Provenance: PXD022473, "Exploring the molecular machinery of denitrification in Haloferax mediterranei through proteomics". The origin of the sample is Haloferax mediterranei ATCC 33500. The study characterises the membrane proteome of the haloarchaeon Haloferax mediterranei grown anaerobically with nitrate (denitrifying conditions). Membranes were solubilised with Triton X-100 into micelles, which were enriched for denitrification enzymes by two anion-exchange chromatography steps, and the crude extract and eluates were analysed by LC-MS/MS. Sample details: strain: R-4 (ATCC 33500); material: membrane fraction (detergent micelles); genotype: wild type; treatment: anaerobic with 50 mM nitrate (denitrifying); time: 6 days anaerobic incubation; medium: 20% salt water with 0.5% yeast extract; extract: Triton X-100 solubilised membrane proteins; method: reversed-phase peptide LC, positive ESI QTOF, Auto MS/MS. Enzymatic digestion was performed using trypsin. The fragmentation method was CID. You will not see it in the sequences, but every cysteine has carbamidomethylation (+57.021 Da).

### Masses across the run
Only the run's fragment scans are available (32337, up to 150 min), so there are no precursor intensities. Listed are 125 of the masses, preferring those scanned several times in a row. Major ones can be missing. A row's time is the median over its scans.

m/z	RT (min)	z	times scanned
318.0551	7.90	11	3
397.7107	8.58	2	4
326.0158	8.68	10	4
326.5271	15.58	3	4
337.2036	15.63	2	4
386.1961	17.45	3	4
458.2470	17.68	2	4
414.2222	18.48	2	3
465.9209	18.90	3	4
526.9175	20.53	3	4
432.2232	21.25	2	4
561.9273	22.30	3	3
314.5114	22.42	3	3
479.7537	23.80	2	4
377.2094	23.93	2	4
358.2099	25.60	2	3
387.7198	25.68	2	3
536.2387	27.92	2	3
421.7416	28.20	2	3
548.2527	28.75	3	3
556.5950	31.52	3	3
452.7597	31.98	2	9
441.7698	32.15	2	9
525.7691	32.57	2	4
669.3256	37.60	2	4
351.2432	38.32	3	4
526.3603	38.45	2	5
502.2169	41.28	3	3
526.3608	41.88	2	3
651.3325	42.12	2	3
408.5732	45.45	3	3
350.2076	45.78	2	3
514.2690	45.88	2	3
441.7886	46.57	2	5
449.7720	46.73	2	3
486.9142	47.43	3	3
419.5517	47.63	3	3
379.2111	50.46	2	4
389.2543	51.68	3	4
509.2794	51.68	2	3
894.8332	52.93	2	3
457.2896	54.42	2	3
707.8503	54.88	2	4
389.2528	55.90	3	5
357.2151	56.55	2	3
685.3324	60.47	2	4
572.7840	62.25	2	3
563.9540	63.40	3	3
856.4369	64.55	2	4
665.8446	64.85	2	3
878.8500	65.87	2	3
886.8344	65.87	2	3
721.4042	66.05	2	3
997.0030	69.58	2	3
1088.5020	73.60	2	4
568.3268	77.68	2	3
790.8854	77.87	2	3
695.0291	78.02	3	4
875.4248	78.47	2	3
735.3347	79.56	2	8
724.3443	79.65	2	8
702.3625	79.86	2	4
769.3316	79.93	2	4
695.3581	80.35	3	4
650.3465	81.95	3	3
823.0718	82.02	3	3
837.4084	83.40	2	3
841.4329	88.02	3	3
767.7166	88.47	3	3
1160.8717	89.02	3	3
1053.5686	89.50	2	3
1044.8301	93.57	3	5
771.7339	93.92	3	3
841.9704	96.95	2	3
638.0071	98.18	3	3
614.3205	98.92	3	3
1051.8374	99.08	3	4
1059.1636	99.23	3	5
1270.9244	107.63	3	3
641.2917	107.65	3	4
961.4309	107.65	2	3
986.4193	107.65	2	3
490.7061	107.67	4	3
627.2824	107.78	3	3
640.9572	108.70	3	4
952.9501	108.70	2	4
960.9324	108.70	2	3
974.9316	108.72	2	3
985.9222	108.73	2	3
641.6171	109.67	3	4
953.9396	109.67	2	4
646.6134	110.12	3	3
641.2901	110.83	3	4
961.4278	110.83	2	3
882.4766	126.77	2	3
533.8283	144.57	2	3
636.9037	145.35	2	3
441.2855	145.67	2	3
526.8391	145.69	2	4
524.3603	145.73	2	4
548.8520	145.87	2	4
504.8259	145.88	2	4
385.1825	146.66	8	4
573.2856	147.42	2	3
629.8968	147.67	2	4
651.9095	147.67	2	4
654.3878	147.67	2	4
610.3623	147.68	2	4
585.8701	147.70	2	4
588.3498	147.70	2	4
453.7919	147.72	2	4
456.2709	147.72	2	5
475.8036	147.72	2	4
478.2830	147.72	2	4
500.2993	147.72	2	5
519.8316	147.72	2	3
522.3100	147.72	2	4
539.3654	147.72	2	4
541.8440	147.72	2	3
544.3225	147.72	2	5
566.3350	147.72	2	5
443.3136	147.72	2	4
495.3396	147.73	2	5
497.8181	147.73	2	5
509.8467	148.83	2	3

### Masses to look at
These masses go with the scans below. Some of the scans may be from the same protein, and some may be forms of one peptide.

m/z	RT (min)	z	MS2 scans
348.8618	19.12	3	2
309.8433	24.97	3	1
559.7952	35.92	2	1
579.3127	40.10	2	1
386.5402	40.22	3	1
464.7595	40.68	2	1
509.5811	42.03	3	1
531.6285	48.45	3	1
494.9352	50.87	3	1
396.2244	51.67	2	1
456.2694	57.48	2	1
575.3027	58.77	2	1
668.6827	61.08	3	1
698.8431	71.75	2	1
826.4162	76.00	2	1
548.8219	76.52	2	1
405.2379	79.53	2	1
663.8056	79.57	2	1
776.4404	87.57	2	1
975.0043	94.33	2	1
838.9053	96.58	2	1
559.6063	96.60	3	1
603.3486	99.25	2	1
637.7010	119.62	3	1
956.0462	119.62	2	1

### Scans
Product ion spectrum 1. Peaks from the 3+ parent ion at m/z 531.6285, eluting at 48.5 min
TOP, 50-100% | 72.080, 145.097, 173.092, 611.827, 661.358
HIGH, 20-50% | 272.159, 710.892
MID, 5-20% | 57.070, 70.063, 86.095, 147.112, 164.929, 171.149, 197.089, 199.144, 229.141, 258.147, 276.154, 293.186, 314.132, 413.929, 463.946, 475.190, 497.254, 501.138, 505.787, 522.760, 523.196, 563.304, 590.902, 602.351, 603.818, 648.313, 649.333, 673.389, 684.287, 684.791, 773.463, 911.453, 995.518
Top candidate: TAVVPDTHVAVAGVEK - almost certain, 99%
From: (4Fe-4S)-binding protein (HFX_1784, I3R5H8)
Fragment matches: 147.112 -> y1; 276.154 -> y2; 602.351 -> y6; 673.389 -> y7; 505.787 -> y10++; 563.304 -> y11++; 611.827 -> y12++; 661.358 -> y13++; 710.892 -> y14++; 173.092 -> b2; 272.159 -> b3; 258.147 -> y2-H2O; 145.097 -> a2; 171.149 -> VV-CO internal; 199.144 -> VV internal; 314.132 -> PDT internal; 70.063 -> imm P; 72.080 -> imm V

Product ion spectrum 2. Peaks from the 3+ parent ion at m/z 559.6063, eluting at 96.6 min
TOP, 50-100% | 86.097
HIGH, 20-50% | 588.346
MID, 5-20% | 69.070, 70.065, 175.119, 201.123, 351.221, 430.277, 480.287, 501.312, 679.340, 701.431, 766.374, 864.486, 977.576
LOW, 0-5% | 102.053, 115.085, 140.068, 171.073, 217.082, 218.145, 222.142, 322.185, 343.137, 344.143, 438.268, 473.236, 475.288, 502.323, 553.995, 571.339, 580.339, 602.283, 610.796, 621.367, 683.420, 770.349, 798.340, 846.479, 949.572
Top candidate: LDDLPDEISEDLFR - almost certain, 99%
From: HIT family hydrolase (hit, I3R165)
Fragment matches: 175.119 -> y1; 322.185 -> y2; 679.340 -> y5; 766.374 -> y6; 610.796 -> y10++; 344.143 -> b3; 798.340 -> b7; 602.283 -> y10-NH3++; 201.123 -> a2; 217.082 -> SE internal; 70.065 -> imm P; 86.097 -> imm L/I
Probably co-isolated: IVHGTLVSGLISAALAR, 3+, precursor 560.01. Ions: 430.277 -> y4; 501.312 -> y5; 588.346 -> y6; 621.367 -> b6; 701.431 -> y7; 977.576 -> b10

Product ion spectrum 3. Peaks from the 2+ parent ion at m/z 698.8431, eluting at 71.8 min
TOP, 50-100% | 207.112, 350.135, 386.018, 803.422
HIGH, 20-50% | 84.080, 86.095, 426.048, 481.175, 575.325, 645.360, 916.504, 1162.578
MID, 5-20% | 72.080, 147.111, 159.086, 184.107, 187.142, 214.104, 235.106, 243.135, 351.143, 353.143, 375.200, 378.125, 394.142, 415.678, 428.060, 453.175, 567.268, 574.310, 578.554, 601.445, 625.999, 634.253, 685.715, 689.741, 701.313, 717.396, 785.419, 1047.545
Top candidate: SFDMISAAGLAGEK - almost certain, 99%
From: DUF2070 family protein (HFX_0620, I3R284)
Fragment matches: 147.111 -> y1; 574.310 -> y6; 645.360 -> y7; 803.422 -> y9; 916.504 -> y10; 1047.545 -> y11; 1162.578 -> y12; 235.106 -> b2; 350.135 -> b3; 481.175 -> b4; 785.419 -> y9-H2O; 207.112 -> a2; 453.175 -> a4; 394.142 -> FDM internal; 84.080 -> imm K-NH3; 86.095 -> imm L/I

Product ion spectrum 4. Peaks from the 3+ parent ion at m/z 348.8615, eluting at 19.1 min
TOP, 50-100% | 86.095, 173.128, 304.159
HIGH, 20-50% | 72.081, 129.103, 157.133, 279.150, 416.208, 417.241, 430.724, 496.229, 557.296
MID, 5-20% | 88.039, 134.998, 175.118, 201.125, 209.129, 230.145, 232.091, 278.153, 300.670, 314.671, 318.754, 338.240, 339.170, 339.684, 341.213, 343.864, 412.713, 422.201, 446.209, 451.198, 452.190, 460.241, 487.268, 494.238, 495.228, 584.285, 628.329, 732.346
Top candidate: AIKEDAIER - almost certain, 99%
From: (4Fe-4S)-binding protein (HFX_1784, I3R5H8)
Fragment matches: 175.118 -> y1; 304.159 -> y2; 417.241 -> y3; 209.129 -> y3++; 732.346 -> y6; 430.724 -> y7++; 487.268 -> y8++; 557.296 -> b5; 279.150 -> b5++; 628.329 -> b6; 314.671 -> b6++; 157.133 -> a2; 86.095 -> imm L/I; 88.039 -> imm D

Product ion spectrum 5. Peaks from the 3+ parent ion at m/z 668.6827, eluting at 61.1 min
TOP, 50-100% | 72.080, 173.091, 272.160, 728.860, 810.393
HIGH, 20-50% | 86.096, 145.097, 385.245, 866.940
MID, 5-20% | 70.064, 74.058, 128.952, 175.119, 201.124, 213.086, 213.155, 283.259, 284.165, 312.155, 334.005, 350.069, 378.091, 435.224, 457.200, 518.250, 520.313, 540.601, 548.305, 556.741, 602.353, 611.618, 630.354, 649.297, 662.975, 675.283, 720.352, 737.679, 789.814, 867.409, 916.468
Top candidate: TAVLYPDVYTNHVQVER - highly likely, 90%
From: (4Fe-4S)-binding protein (HFX_1784, I3R5H8)
Fragment matches: 175.119 -> y1; 630.354 -> y5; 728.860 -> y12++; 810.393 -> y13++; 866.940 -> y14++; 916.468 -> y15++; 173.091 -> b2; 272.160 -> b3; 385.245 -> b4; 548.305 -> b5; 720.352 -> y12-NH3++; 145.097 -> a2; 520.313 -> a5; 213.086 -> PD internal; 312.155 -> PDV internal; 70.064 -> imm P; 72.080 -> imm V; 86.096 -> imm L/I

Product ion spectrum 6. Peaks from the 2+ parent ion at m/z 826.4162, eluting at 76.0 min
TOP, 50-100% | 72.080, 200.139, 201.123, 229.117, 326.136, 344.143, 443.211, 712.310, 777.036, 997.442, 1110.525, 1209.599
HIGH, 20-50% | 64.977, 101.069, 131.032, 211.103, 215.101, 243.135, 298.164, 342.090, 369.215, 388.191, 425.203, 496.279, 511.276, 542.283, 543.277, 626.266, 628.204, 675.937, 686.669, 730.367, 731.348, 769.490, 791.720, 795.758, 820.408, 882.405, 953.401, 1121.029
Top candidate: EVDVVLDAVDSAYEK - highly likely, 90%
From: DUF2070 family protein (HFX_0620, I3R284)
Fragment matches: 712.310 -> y6; 997.442 -> y9; 1110.525 -> y10; 1209.599 -> y11; 229.117 -> b2; 344.143 -> b3; 443.211 -> b4; 542.283 -> b5; 326.136 -> b3-H2O; 425.203 -> b4-H2O; 201.123 -> a2; 215.101 -> VD internal; 72.080 -> imm V

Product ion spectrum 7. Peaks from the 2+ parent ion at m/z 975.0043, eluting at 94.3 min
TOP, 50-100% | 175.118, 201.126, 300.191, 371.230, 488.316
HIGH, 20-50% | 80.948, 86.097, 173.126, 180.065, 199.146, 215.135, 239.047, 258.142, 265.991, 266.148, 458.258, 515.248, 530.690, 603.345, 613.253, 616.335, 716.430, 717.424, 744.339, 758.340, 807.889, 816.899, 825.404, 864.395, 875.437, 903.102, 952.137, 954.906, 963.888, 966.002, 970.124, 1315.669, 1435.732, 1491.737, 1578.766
Top candidate: TVVASGTSCLEQLDSLLR - almost certain, 99%
From: (4Fe-4S)-binding protein (HFX_1784, I3R5H8)
Fragment matches: 175.118 -> y1; 488.316 -> y4; 603.345 -> y5; 716.430 -> y6; 1491.737 -> y13; 1578.766 -> y14; 825.404 -> y15++; 201.126 -> b2; 300.191 -> b3; 371.230 -> b4; 458.258 -> b5; 616.335 -> b7; 1315.669 -> y11-H2O; 816.899 -> y15-NH3++; 173.126 -> a2; 966.002 -> precursor-H2O++; 258.142 -> VAS internal; 86.097 -> imm L/I

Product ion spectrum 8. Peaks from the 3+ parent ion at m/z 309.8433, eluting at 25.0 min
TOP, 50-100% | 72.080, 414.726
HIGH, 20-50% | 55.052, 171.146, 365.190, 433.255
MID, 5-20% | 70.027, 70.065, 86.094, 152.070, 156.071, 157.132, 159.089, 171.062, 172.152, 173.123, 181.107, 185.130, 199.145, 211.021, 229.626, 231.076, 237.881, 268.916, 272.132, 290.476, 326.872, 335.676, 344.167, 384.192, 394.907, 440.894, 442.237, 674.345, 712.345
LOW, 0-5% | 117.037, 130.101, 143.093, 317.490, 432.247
Top candidate: VVDRPWR - more likely than not, 80%
From: DUF2070 family protein (HFX_0620, I3R284), if the peptide is right
Fragment matches: 229.626 -> y3++; 365.190 -> y5++; 414.726 -> y6++; 199.145 -> b2; 344.167 -> y2-NH3; 712.345 -> y5-NH3; 171.146 -> a2; 70.065 -> imm P; 72.080 -> imm V; 159.089 -> imm W

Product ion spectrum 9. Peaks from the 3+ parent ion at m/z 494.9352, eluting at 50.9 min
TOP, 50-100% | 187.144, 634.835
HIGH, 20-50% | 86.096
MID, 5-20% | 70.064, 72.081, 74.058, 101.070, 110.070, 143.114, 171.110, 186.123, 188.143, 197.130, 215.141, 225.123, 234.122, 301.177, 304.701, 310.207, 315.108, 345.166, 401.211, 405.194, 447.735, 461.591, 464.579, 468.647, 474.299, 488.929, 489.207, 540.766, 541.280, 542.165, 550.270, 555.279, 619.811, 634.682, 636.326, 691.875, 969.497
Top candidate: TLGLEGHTEAVLSR - about even, 60%
From: (4Fe-4S)-binding protein (HFX_1784, I3R5H8), if the peptide is right
Fragment matches: 474.299 -> y4; 969.497 -> y9; 634.835 -> y12++; 215.141 -> b2; 447.735 -> y8-H2O++; 540.766 -> y10-H2O++; 197.130 -> b2-H2O; 187.144 -> a2; 488.929 -> precursor-H2O+++; 72.081 -> imm V; 86.096 -> imm L/I; 110.070 -> imm H

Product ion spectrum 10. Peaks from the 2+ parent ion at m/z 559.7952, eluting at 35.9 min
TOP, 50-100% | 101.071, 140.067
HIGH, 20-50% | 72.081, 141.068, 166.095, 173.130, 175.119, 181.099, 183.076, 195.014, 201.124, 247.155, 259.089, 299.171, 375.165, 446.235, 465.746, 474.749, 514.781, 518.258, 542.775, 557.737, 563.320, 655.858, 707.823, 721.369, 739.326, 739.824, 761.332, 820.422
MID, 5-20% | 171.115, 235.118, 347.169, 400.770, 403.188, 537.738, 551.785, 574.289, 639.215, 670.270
Top candidate: VAQVFQAEAR - highly likely, 90%
From: ABC transporter substrate-binding protein (BM92_17085, A0A059TZM8)
Fragment matches: 175.119 -> y1; 446.235 -> y4; 574.289 -> y5; 721.369 -> y6; 820.422 -> y7; 474.749 -> y8++; 171.115 -> b2; 299.171 -> b3; 465.746 -> y8-H2O++; 347.169 -> FQA internal; 72.081 -> imm V; 101.071 -> imm Q

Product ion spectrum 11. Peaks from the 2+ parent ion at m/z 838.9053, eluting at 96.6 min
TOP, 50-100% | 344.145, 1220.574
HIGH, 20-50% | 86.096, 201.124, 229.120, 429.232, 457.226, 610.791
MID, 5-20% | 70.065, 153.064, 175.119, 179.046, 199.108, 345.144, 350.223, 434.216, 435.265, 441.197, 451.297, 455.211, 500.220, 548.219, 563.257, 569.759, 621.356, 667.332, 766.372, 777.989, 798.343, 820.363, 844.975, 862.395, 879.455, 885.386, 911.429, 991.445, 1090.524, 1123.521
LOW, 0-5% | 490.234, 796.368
The same neutral mass as scan 2, in a different charge state and at about the same time. Recurring here: that scan's b3, b7, y1, y6 and y10++.
Top candidate: LDDLPDEISEDLFR - almost certain, 99%
From: HIT family hydrolase (hit, I3R165)
Fragment matches: 175.119 -> y1; 435.265 -> y3; 766.372 -> y6; 879.455 -> y7; 1123.521 -> y9; 1220.574 -> y10; 610.791 -> y10++; 667.332 -> y11++; 229.120 -> b2; 344.145 -> b3; 457.226 -> b4; 798.343 -> b7; 911.429 -> b8; 201.124 -> a2; 429.232 -> a4; 441.197 -> DDLP internal; 455.211 -> LPDE internal; 70.065 -> imm P; 86.096 -> imm L/I

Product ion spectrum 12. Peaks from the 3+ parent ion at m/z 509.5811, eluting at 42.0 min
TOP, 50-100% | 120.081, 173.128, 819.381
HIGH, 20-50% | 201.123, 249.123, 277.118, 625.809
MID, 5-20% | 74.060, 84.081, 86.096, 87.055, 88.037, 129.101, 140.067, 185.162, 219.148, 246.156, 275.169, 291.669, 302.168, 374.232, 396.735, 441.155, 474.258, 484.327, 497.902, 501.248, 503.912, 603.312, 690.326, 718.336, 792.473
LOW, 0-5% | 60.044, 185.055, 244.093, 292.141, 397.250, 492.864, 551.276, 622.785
Top candidate: FEDDGGNPIHAVAGK - almost certain, 99%
From: HIT family hydrolase (hit, I3R165)
Fragment matches: 74.060 -> y1++; 275.169 -> y3; 374.232 -> y4; 291.669 -> y6++; 792.473 -> y8; 396.735 -> y8++; 625.809 -> y13++; 690.326 -> y14++; 277.118 -> b2; 129.101 -> y1-H2O; 249.123 -> a2; 503.912 -> precursor-NH3+++; 84.081 -> imm K-NH3; 86.096 -> imm L/I; 87.055 -> imm N; 88.037 -> imm D; 120.081 -> imm F

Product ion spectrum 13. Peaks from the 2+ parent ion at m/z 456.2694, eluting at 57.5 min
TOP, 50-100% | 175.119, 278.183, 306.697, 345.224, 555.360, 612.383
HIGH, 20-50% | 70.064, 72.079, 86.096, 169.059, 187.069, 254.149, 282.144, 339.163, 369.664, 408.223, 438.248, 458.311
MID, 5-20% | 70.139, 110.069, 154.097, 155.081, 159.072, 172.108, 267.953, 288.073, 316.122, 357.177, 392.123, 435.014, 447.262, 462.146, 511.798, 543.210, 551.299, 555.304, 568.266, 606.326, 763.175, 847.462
Top candidate: EGIGPLGIR - almost certain, 99%
From: DUF2070 family protein (HFX_0620, I3R284)
Fragment matches: 175.119 -> y1; 345.224 -> y3; 458.311 -> y4; 555.360 -> y5; 278.183 -> y5++; 612.383 -> y6; 306.697 -> y6++; 187.069 -> b2; 357.177 -> b4; 169.059 -> b2-H2O; 282.144 -> b3-H2O; 339.163 -> b4-H2O; 606.326 -> b7-H2O; 447.262 -> precursor-H2O++; 155.081 -> GP internal; 70.064 -> imm P; 86.096 -> imm L/I

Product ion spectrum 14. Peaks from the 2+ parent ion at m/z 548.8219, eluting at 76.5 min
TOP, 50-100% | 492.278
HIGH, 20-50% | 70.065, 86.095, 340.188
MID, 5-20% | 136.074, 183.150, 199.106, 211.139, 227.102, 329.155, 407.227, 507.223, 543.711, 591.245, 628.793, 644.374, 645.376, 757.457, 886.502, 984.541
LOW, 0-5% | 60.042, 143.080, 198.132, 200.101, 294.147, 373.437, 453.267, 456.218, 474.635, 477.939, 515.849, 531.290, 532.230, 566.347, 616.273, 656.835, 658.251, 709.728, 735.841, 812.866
Top candidate: LPELLDQLR - almost certain, 99%
From: (4Fe-4S)-binding protein (HFX_1784, I3R5H8)
Fragment matches: 531.290 -> y4; 644.374 -> y5; 757.457 -> y6; 886.502 -> y7; 492.278 -> y8++; 340.188 -> b3; 453.267 -> b4; 566.347 -> b5; 183.150 -> a2; 199.106 -> PE-CO internal; 227.102 -> PE internal; 70.065 -> imm P; 86.095 -> imm L/I

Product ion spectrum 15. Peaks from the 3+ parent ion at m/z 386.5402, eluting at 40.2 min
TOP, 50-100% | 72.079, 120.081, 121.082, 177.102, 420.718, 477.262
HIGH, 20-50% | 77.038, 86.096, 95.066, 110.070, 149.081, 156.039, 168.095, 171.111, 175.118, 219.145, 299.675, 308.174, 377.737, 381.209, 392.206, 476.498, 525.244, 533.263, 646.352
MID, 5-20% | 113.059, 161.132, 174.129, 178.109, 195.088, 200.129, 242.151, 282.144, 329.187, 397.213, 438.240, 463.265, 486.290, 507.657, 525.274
Top candidate: GFIGHIAEGTR - almost certain, 99%
From: DUF2070 family protein (HFX_0620, I3R284)
Fragment matches: 175.118 -> y1; 533.263 -> y5; 646.352 -> y6; 392.206 -> y7++; 420.718 -> y8++; 477.262 -> y9++; 177.102 -> a2; 171.111 -> IG internal; 195.088 -> GH internal; 86.096 -> imm L/I; 110.070 -> imm H; 120.081 -> imm F

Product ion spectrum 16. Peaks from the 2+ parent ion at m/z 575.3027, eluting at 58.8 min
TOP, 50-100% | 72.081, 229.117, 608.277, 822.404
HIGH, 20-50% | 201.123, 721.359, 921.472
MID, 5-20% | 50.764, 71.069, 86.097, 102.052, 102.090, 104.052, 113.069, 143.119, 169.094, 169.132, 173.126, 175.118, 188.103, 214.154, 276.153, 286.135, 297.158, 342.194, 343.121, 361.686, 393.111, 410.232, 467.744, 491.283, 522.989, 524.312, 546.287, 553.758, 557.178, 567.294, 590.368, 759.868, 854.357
Top candidate: VEVTIFGNDR - highly likely, 90%
From: DUF2070 family protein (HFX_0620, I3R284)
Fragment matches: 175.118 -> y1; 608.277 -> y5; 721.359 -> y6; 822.404 -> y7; 921.472 -> y8; 229.117 -> b2; 201.123 -> a2; 72.081 -> imm V; 86.097 -> imm L/I

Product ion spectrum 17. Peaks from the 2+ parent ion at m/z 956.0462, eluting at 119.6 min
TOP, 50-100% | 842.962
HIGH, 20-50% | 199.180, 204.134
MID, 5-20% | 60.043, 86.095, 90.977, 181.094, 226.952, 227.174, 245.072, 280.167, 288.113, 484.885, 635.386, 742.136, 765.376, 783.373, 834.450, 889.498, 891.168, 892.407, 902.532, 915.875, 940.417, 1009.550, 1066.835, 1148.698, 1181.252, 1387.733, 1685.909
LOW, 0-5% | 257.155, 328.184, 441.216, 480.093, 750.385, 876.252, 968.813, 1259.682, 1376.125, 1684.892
Top candidate: IIPTVEDLQPFVELIGK - highly likely, 90%
From: (4Fe-4S)-binding protein (HFX_1784, I3R5H8)
Fragment matches: 204.134 -> y2; 902.532 -> y8; 1387.733 -> y12; 1684.892 -> y15; 842.962 -> y15++; 227.174 -> b2; 1009.550 -> b9; 834.450 -> y15-NH3++; 199.180 -> a2; 86.095 -> imm L/I; 1685.909 -> y15 iso1

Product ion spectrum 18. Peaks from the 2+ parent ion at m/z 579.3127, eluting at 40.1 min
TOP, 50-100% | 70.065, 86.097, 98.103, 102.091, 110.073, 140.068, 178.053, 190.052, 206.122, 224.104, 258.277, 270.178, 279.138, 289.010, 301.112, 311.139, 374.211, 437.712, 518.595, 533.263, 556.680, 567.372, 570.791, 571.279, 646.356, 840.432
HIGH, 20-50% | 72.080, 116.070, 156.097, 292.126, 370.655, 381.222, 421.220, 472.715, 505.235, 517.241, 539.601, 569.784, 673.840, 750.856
Top candidate: GFIGHIAEGTR - highly likely, 90%
From: DUF2070 family protein (HFX_0620, I3R284)
Fragment matches: 533.263 -> y5; 646.356 -> y6; 840.432 -> y8; 570.791 -> precursor-NH3++; 86.097 -> imm L/I; 110.073 -> imm H

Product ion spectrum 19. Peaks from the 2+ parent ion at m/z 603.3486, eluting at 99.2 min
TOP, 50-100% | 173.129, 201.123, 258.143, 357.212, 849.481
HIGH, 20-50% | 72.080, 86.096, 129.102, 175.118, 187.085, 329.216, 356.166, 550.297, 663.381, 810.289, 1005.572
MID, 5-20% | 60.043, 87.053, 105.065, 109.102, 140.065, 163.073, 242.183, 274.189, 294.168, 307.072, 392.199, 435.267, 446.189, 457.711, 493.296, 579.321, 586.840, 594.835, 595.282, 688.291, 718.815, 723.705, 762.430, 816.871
Top candidate: SLGVSVLDFIR - almost certain, 99%
From: DUF2070 family protein (HFX_0620, I3R284)
Fragment matches: 175.118 -> y1; 435.267 -> y3; 550.297 -> y4; 663.381 -> y5; 849.481 -> y7; 1005.572 -> y9; 201.123 -> b2; 258.143 -> b3; 357.212 -> b4; 173.129 -> a2; 329.216 -> a4; 594.835 -> precursor-NH3++; 72.080 -> imm V; 86.096 -> imm L/I

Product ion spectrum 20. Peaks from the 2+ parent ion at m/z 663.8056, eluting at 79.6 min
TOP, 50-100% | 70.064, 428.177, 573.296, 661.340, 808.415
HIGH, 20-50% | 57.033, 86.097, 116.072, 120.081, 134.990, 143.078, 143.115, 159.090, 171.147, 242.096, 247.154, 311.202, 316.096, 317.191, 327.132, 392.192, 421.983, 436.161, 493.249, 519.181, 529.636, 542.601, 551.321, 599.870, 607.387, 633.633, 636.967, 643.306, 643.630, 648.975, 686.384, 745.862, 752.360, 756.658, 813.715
Top candidate: none found

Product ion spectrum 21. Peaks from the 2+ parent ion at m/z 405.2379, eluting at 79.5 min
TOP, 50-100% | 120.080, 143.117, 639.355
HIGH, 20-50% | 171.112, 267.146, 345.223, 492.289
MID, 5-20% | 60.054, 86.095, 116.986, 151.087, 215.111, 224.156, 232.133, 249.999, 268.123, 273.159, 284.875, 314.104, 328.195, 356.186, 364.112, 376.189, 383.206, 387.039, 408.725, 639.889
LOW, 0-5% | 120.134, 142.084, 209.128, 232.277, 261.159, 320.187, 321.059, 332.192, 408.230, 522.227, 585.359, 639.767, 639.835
Top candidate: GLFFLGR - highly likely, 85%
From: DUF2070 family protein (HFX_0620, I3R284)
Fragment matches: 345.223 -> y3; 492.289 -> y4; 639.355 -> y5; 320.187 -> y5++; 171.112 -> b2; 215.111 -> y2-NH3; 328.195 -> y3-NH3; 143.117 -> a2; 261.159 -> LF internal; 86.095 -> imm L/I; 120.080 -> imm F

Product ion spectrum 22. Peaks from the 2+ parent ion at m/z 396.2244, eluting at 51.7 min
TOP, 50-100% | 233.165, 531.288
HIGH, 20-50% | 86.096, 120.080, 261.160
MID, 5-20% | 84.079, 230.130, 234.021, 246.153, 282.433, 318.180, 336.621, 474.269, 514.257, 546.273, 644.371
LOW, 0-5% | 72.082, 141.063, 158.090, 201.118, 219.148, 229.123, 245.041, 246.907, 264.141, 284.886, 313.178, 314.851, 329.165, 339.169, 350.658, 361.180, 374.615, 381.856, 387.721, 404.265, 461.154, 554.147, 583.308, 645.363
Top candidate: FLGIDAR - almost certain, 99%
From: (4Fe-4S)-binding protein (HFX_1784, I3R5H8)
Fragment matches: 246.153 -> y2; 361.180 -> y3; 474.269 -> y4; 531.288 -> y5; 644.371 -> y6; 261.160 -> b2; 318.180 -> b3; 158.090 -> y1-NH3; 229.123 -> y4-NH3++; 514.257 -> y5-NH3; 233.165 -> a2; 86.096 -> imm L/I; 120.080 -> imm F

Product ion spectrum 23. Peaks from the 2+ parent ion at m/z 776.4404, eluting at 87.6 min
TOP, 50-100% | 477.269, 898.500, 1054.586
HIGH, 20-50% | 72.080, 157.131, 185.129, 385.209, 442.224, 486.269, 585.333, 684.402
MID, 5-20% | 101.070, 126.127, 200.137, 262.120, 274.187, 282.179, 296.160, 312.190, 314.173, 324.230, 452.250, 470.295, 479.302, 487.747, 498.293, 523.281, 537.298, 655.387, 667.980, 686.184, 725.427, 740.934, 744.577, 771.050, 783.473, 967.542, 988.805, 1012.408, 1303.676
Top candidate: ALEALGVDVVVPDVR - almost certain, 99%
From: (4Fe-4S)-binding protein (HFX_1784, I3R5H8)
Fragment matches: 274.187 -> y2; 486.269 -> y4; 585.333 -> y5; 684.402 -> y6; 783.473 -> y7; 898.500 -> y8; 1054.586 -> y10; 740.934 -> y14++; 185.129 -> b2; 314.173 -> b3; 385.209 -> b4; 498.293 -> b5; 967.542 -> b10; 296.160 -> b3-H2O; 537.298 -> b6-H2O; 157.131 -> a2; 470.295 -> a5; 72.080 -> imm V

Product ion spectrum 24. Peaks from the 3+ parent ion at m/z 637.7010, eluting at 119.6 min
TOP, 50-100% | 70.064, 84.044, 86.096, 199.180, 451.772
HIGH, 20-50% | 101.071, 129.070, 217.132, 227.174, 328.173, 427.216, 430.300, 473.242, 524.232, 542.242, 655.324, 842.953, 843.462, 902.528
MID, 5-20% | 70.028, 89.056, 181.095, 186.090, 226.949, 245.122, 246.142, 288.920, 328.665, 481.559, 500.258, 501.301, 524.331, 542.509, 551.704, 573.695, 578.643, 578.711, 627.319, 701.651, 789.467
Same neutral mass as scan 17, at another charge and at about the same time. Shared peaks include that scan's b2, y8 and y15++.
Top candidate: IIPTVEDLQPFVELIGK - about even, 60%
From: (4Fe-4S)-binding protein (HFX_1784, I3R5H8), if the peptide is right
Fragment matches: 430.300 -> y4; 902.528 -> y8; 451.772 -> y8++; 842.953 -> y15++; 227.174 -> b2; 199.180 -> a2; 427.216 -> PTVE internal; 542.242 -> PTVED internal; 655.324 -> PTVEDL internal; 70.064 -> imm P; 84.044 -> imm E-H2O; 86.096 -> imm L/I; 101.071 -> imm Q; 843.462 -> y15++ iso1

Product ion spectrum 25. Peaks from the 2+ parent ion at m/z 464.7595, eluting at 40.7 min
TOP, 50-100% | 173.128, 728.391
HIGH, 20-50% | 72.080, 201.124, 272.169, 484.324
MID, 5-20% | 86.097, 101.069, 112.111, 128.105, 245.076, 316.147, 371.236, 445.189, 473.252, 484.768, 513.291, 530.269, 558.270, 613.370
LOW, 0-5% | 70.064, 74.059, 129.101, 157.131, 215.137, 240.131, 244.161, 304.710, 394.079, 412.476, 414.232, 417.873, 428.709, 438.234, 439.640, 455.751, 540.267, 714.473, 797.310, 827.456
Top candidate: TVDELVPR - almost certain, 99%
From: HIT family hydrolase (hit, I3R165)
Fragment matches: 272.169 -> y2; 371.236 -> y3; 484.324 -> y4; 613.370 -> y5; 728.391 -> y6; 827.456 -> y7; 414.232 -> y7++; 201.124 -> b2; 316.147 -> b3; 445.189 -> b4; 558.270 -> b5; 540.267 -> b5-H2O; 74.059 -> a1; 173.128 -> a2; 455.751 -> precursor-H2O++; 245.076 -> DE internal; 70.064 -> imm P; 72.080 -> imm V; 86.097 -> imm L/I

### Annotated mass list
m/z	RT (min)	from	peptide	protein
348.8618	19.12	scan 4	AIKEDAIER	(4Fe-4S)-binding protein (I3R5H8)
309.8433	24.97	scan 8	VVDRPWR (uncertain)	DUF2070 family protein (I3R284), if the peptide is right
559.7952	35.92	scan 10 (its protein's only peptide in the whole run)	VAQVFQAEAR	ABC transporter substrate-binding protein (A0A059TZM8) (rests on one peptide)
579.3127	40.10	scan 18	GFIGHIAEGTR	DUF2070 family protein (I3R284)
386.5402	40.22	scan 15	GFIGHIAEGTR	DUF2070 family protein (I3R284)
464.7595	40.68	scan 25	TVDELVPR	hit
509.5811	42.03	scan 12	FEDDGGNPIHAVAGK	hit
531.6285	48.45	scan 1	TAVVPDTHVAVAGVEK	(4Fe-4S)-binding protein (I3R5H8)
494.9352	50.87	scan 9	TLGLEGHTEAVLSR (uncertain)	(4Fe-4S)-binding protein (I3R5H8), if the peptide is right
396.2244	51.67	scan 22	FLGIDAR	(4Fe-4S)-binding protein (I3R5H8)
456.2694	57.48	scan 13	EGIGPLGIR	DUF2070 family protein (I3R284)
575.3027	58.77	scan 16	VEVTIFGNDR	DUF2070 family protein (I3R284)
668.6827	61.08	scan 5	TAVLYPDVYTNHVQVER	(4Fe-4S)-binding protein (I3R5H8)
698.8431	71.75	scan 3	SFDMISAAGLAGEK	DUF2070 family protein (I3R284)
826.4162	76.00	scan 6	EVDVVLDAVDSAYEK	DUF2070 family protein (I3R284)
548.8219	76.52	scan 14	LPELLDQLR	(4Fe-4S)-binding protein (I3R5H8)
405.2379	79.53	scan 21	GLFFLGR	DUF2070 family protein (I3R284)
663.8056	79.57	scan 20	unassigned	-
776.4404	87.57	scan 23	ALEALGVDVVVPDVR	(4Fe-4S)-binding protein (I3R5H8)
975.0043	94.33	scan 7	TVVASGTSCLEQLDSLLR	(4Fe-4S)-binding protein (I3R5H8)
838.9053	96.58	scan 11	LDDLPDEISEDLFR	hit
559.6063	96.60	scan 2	LDDLPDEISEDLFR	hit
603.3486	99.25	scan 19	SLGVSVLDFIR	DUF2070 family protein (I3R284)
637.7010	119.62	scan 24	IIPTVEDLQPFVELIGK (uncertain)	(4Fe-4S)-binding protein (I3R5H8), if the peptide is right
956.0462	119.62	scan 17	IIPTVEDLQPFVELIGK	(4Fe-4S)-binding protein (I3R5H8)

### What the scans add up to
- Scans 1, 4, 5, 7, 14, 17, 22 and 23: 8 peptides of (4Fe-4S)-binding protein (HFX_1784, I3R5H8). These scans cover residues 53-70, 225-257, 464-470, 498-514, 521-535 and 702-719 of its 733 residues. Scans 9 and 24 may belong here too.
- Scans 2, 11, 12 and 25: 3 peptides of HIT family hydrolase (hit, I3R165). These scans cover residues 50-71 and 106-120 of its 139 residues.
- Scans 3, 6, 13, 15, 16, 18, 19 and 21: 7 peptides of DUF2070 family protein (HFX_0620, I3R284). These scans cover residues 51-57, 241-262, 343-357, 447-460, 484-492 and 591-600 of its 637 residues. Scan 8 may belong here too.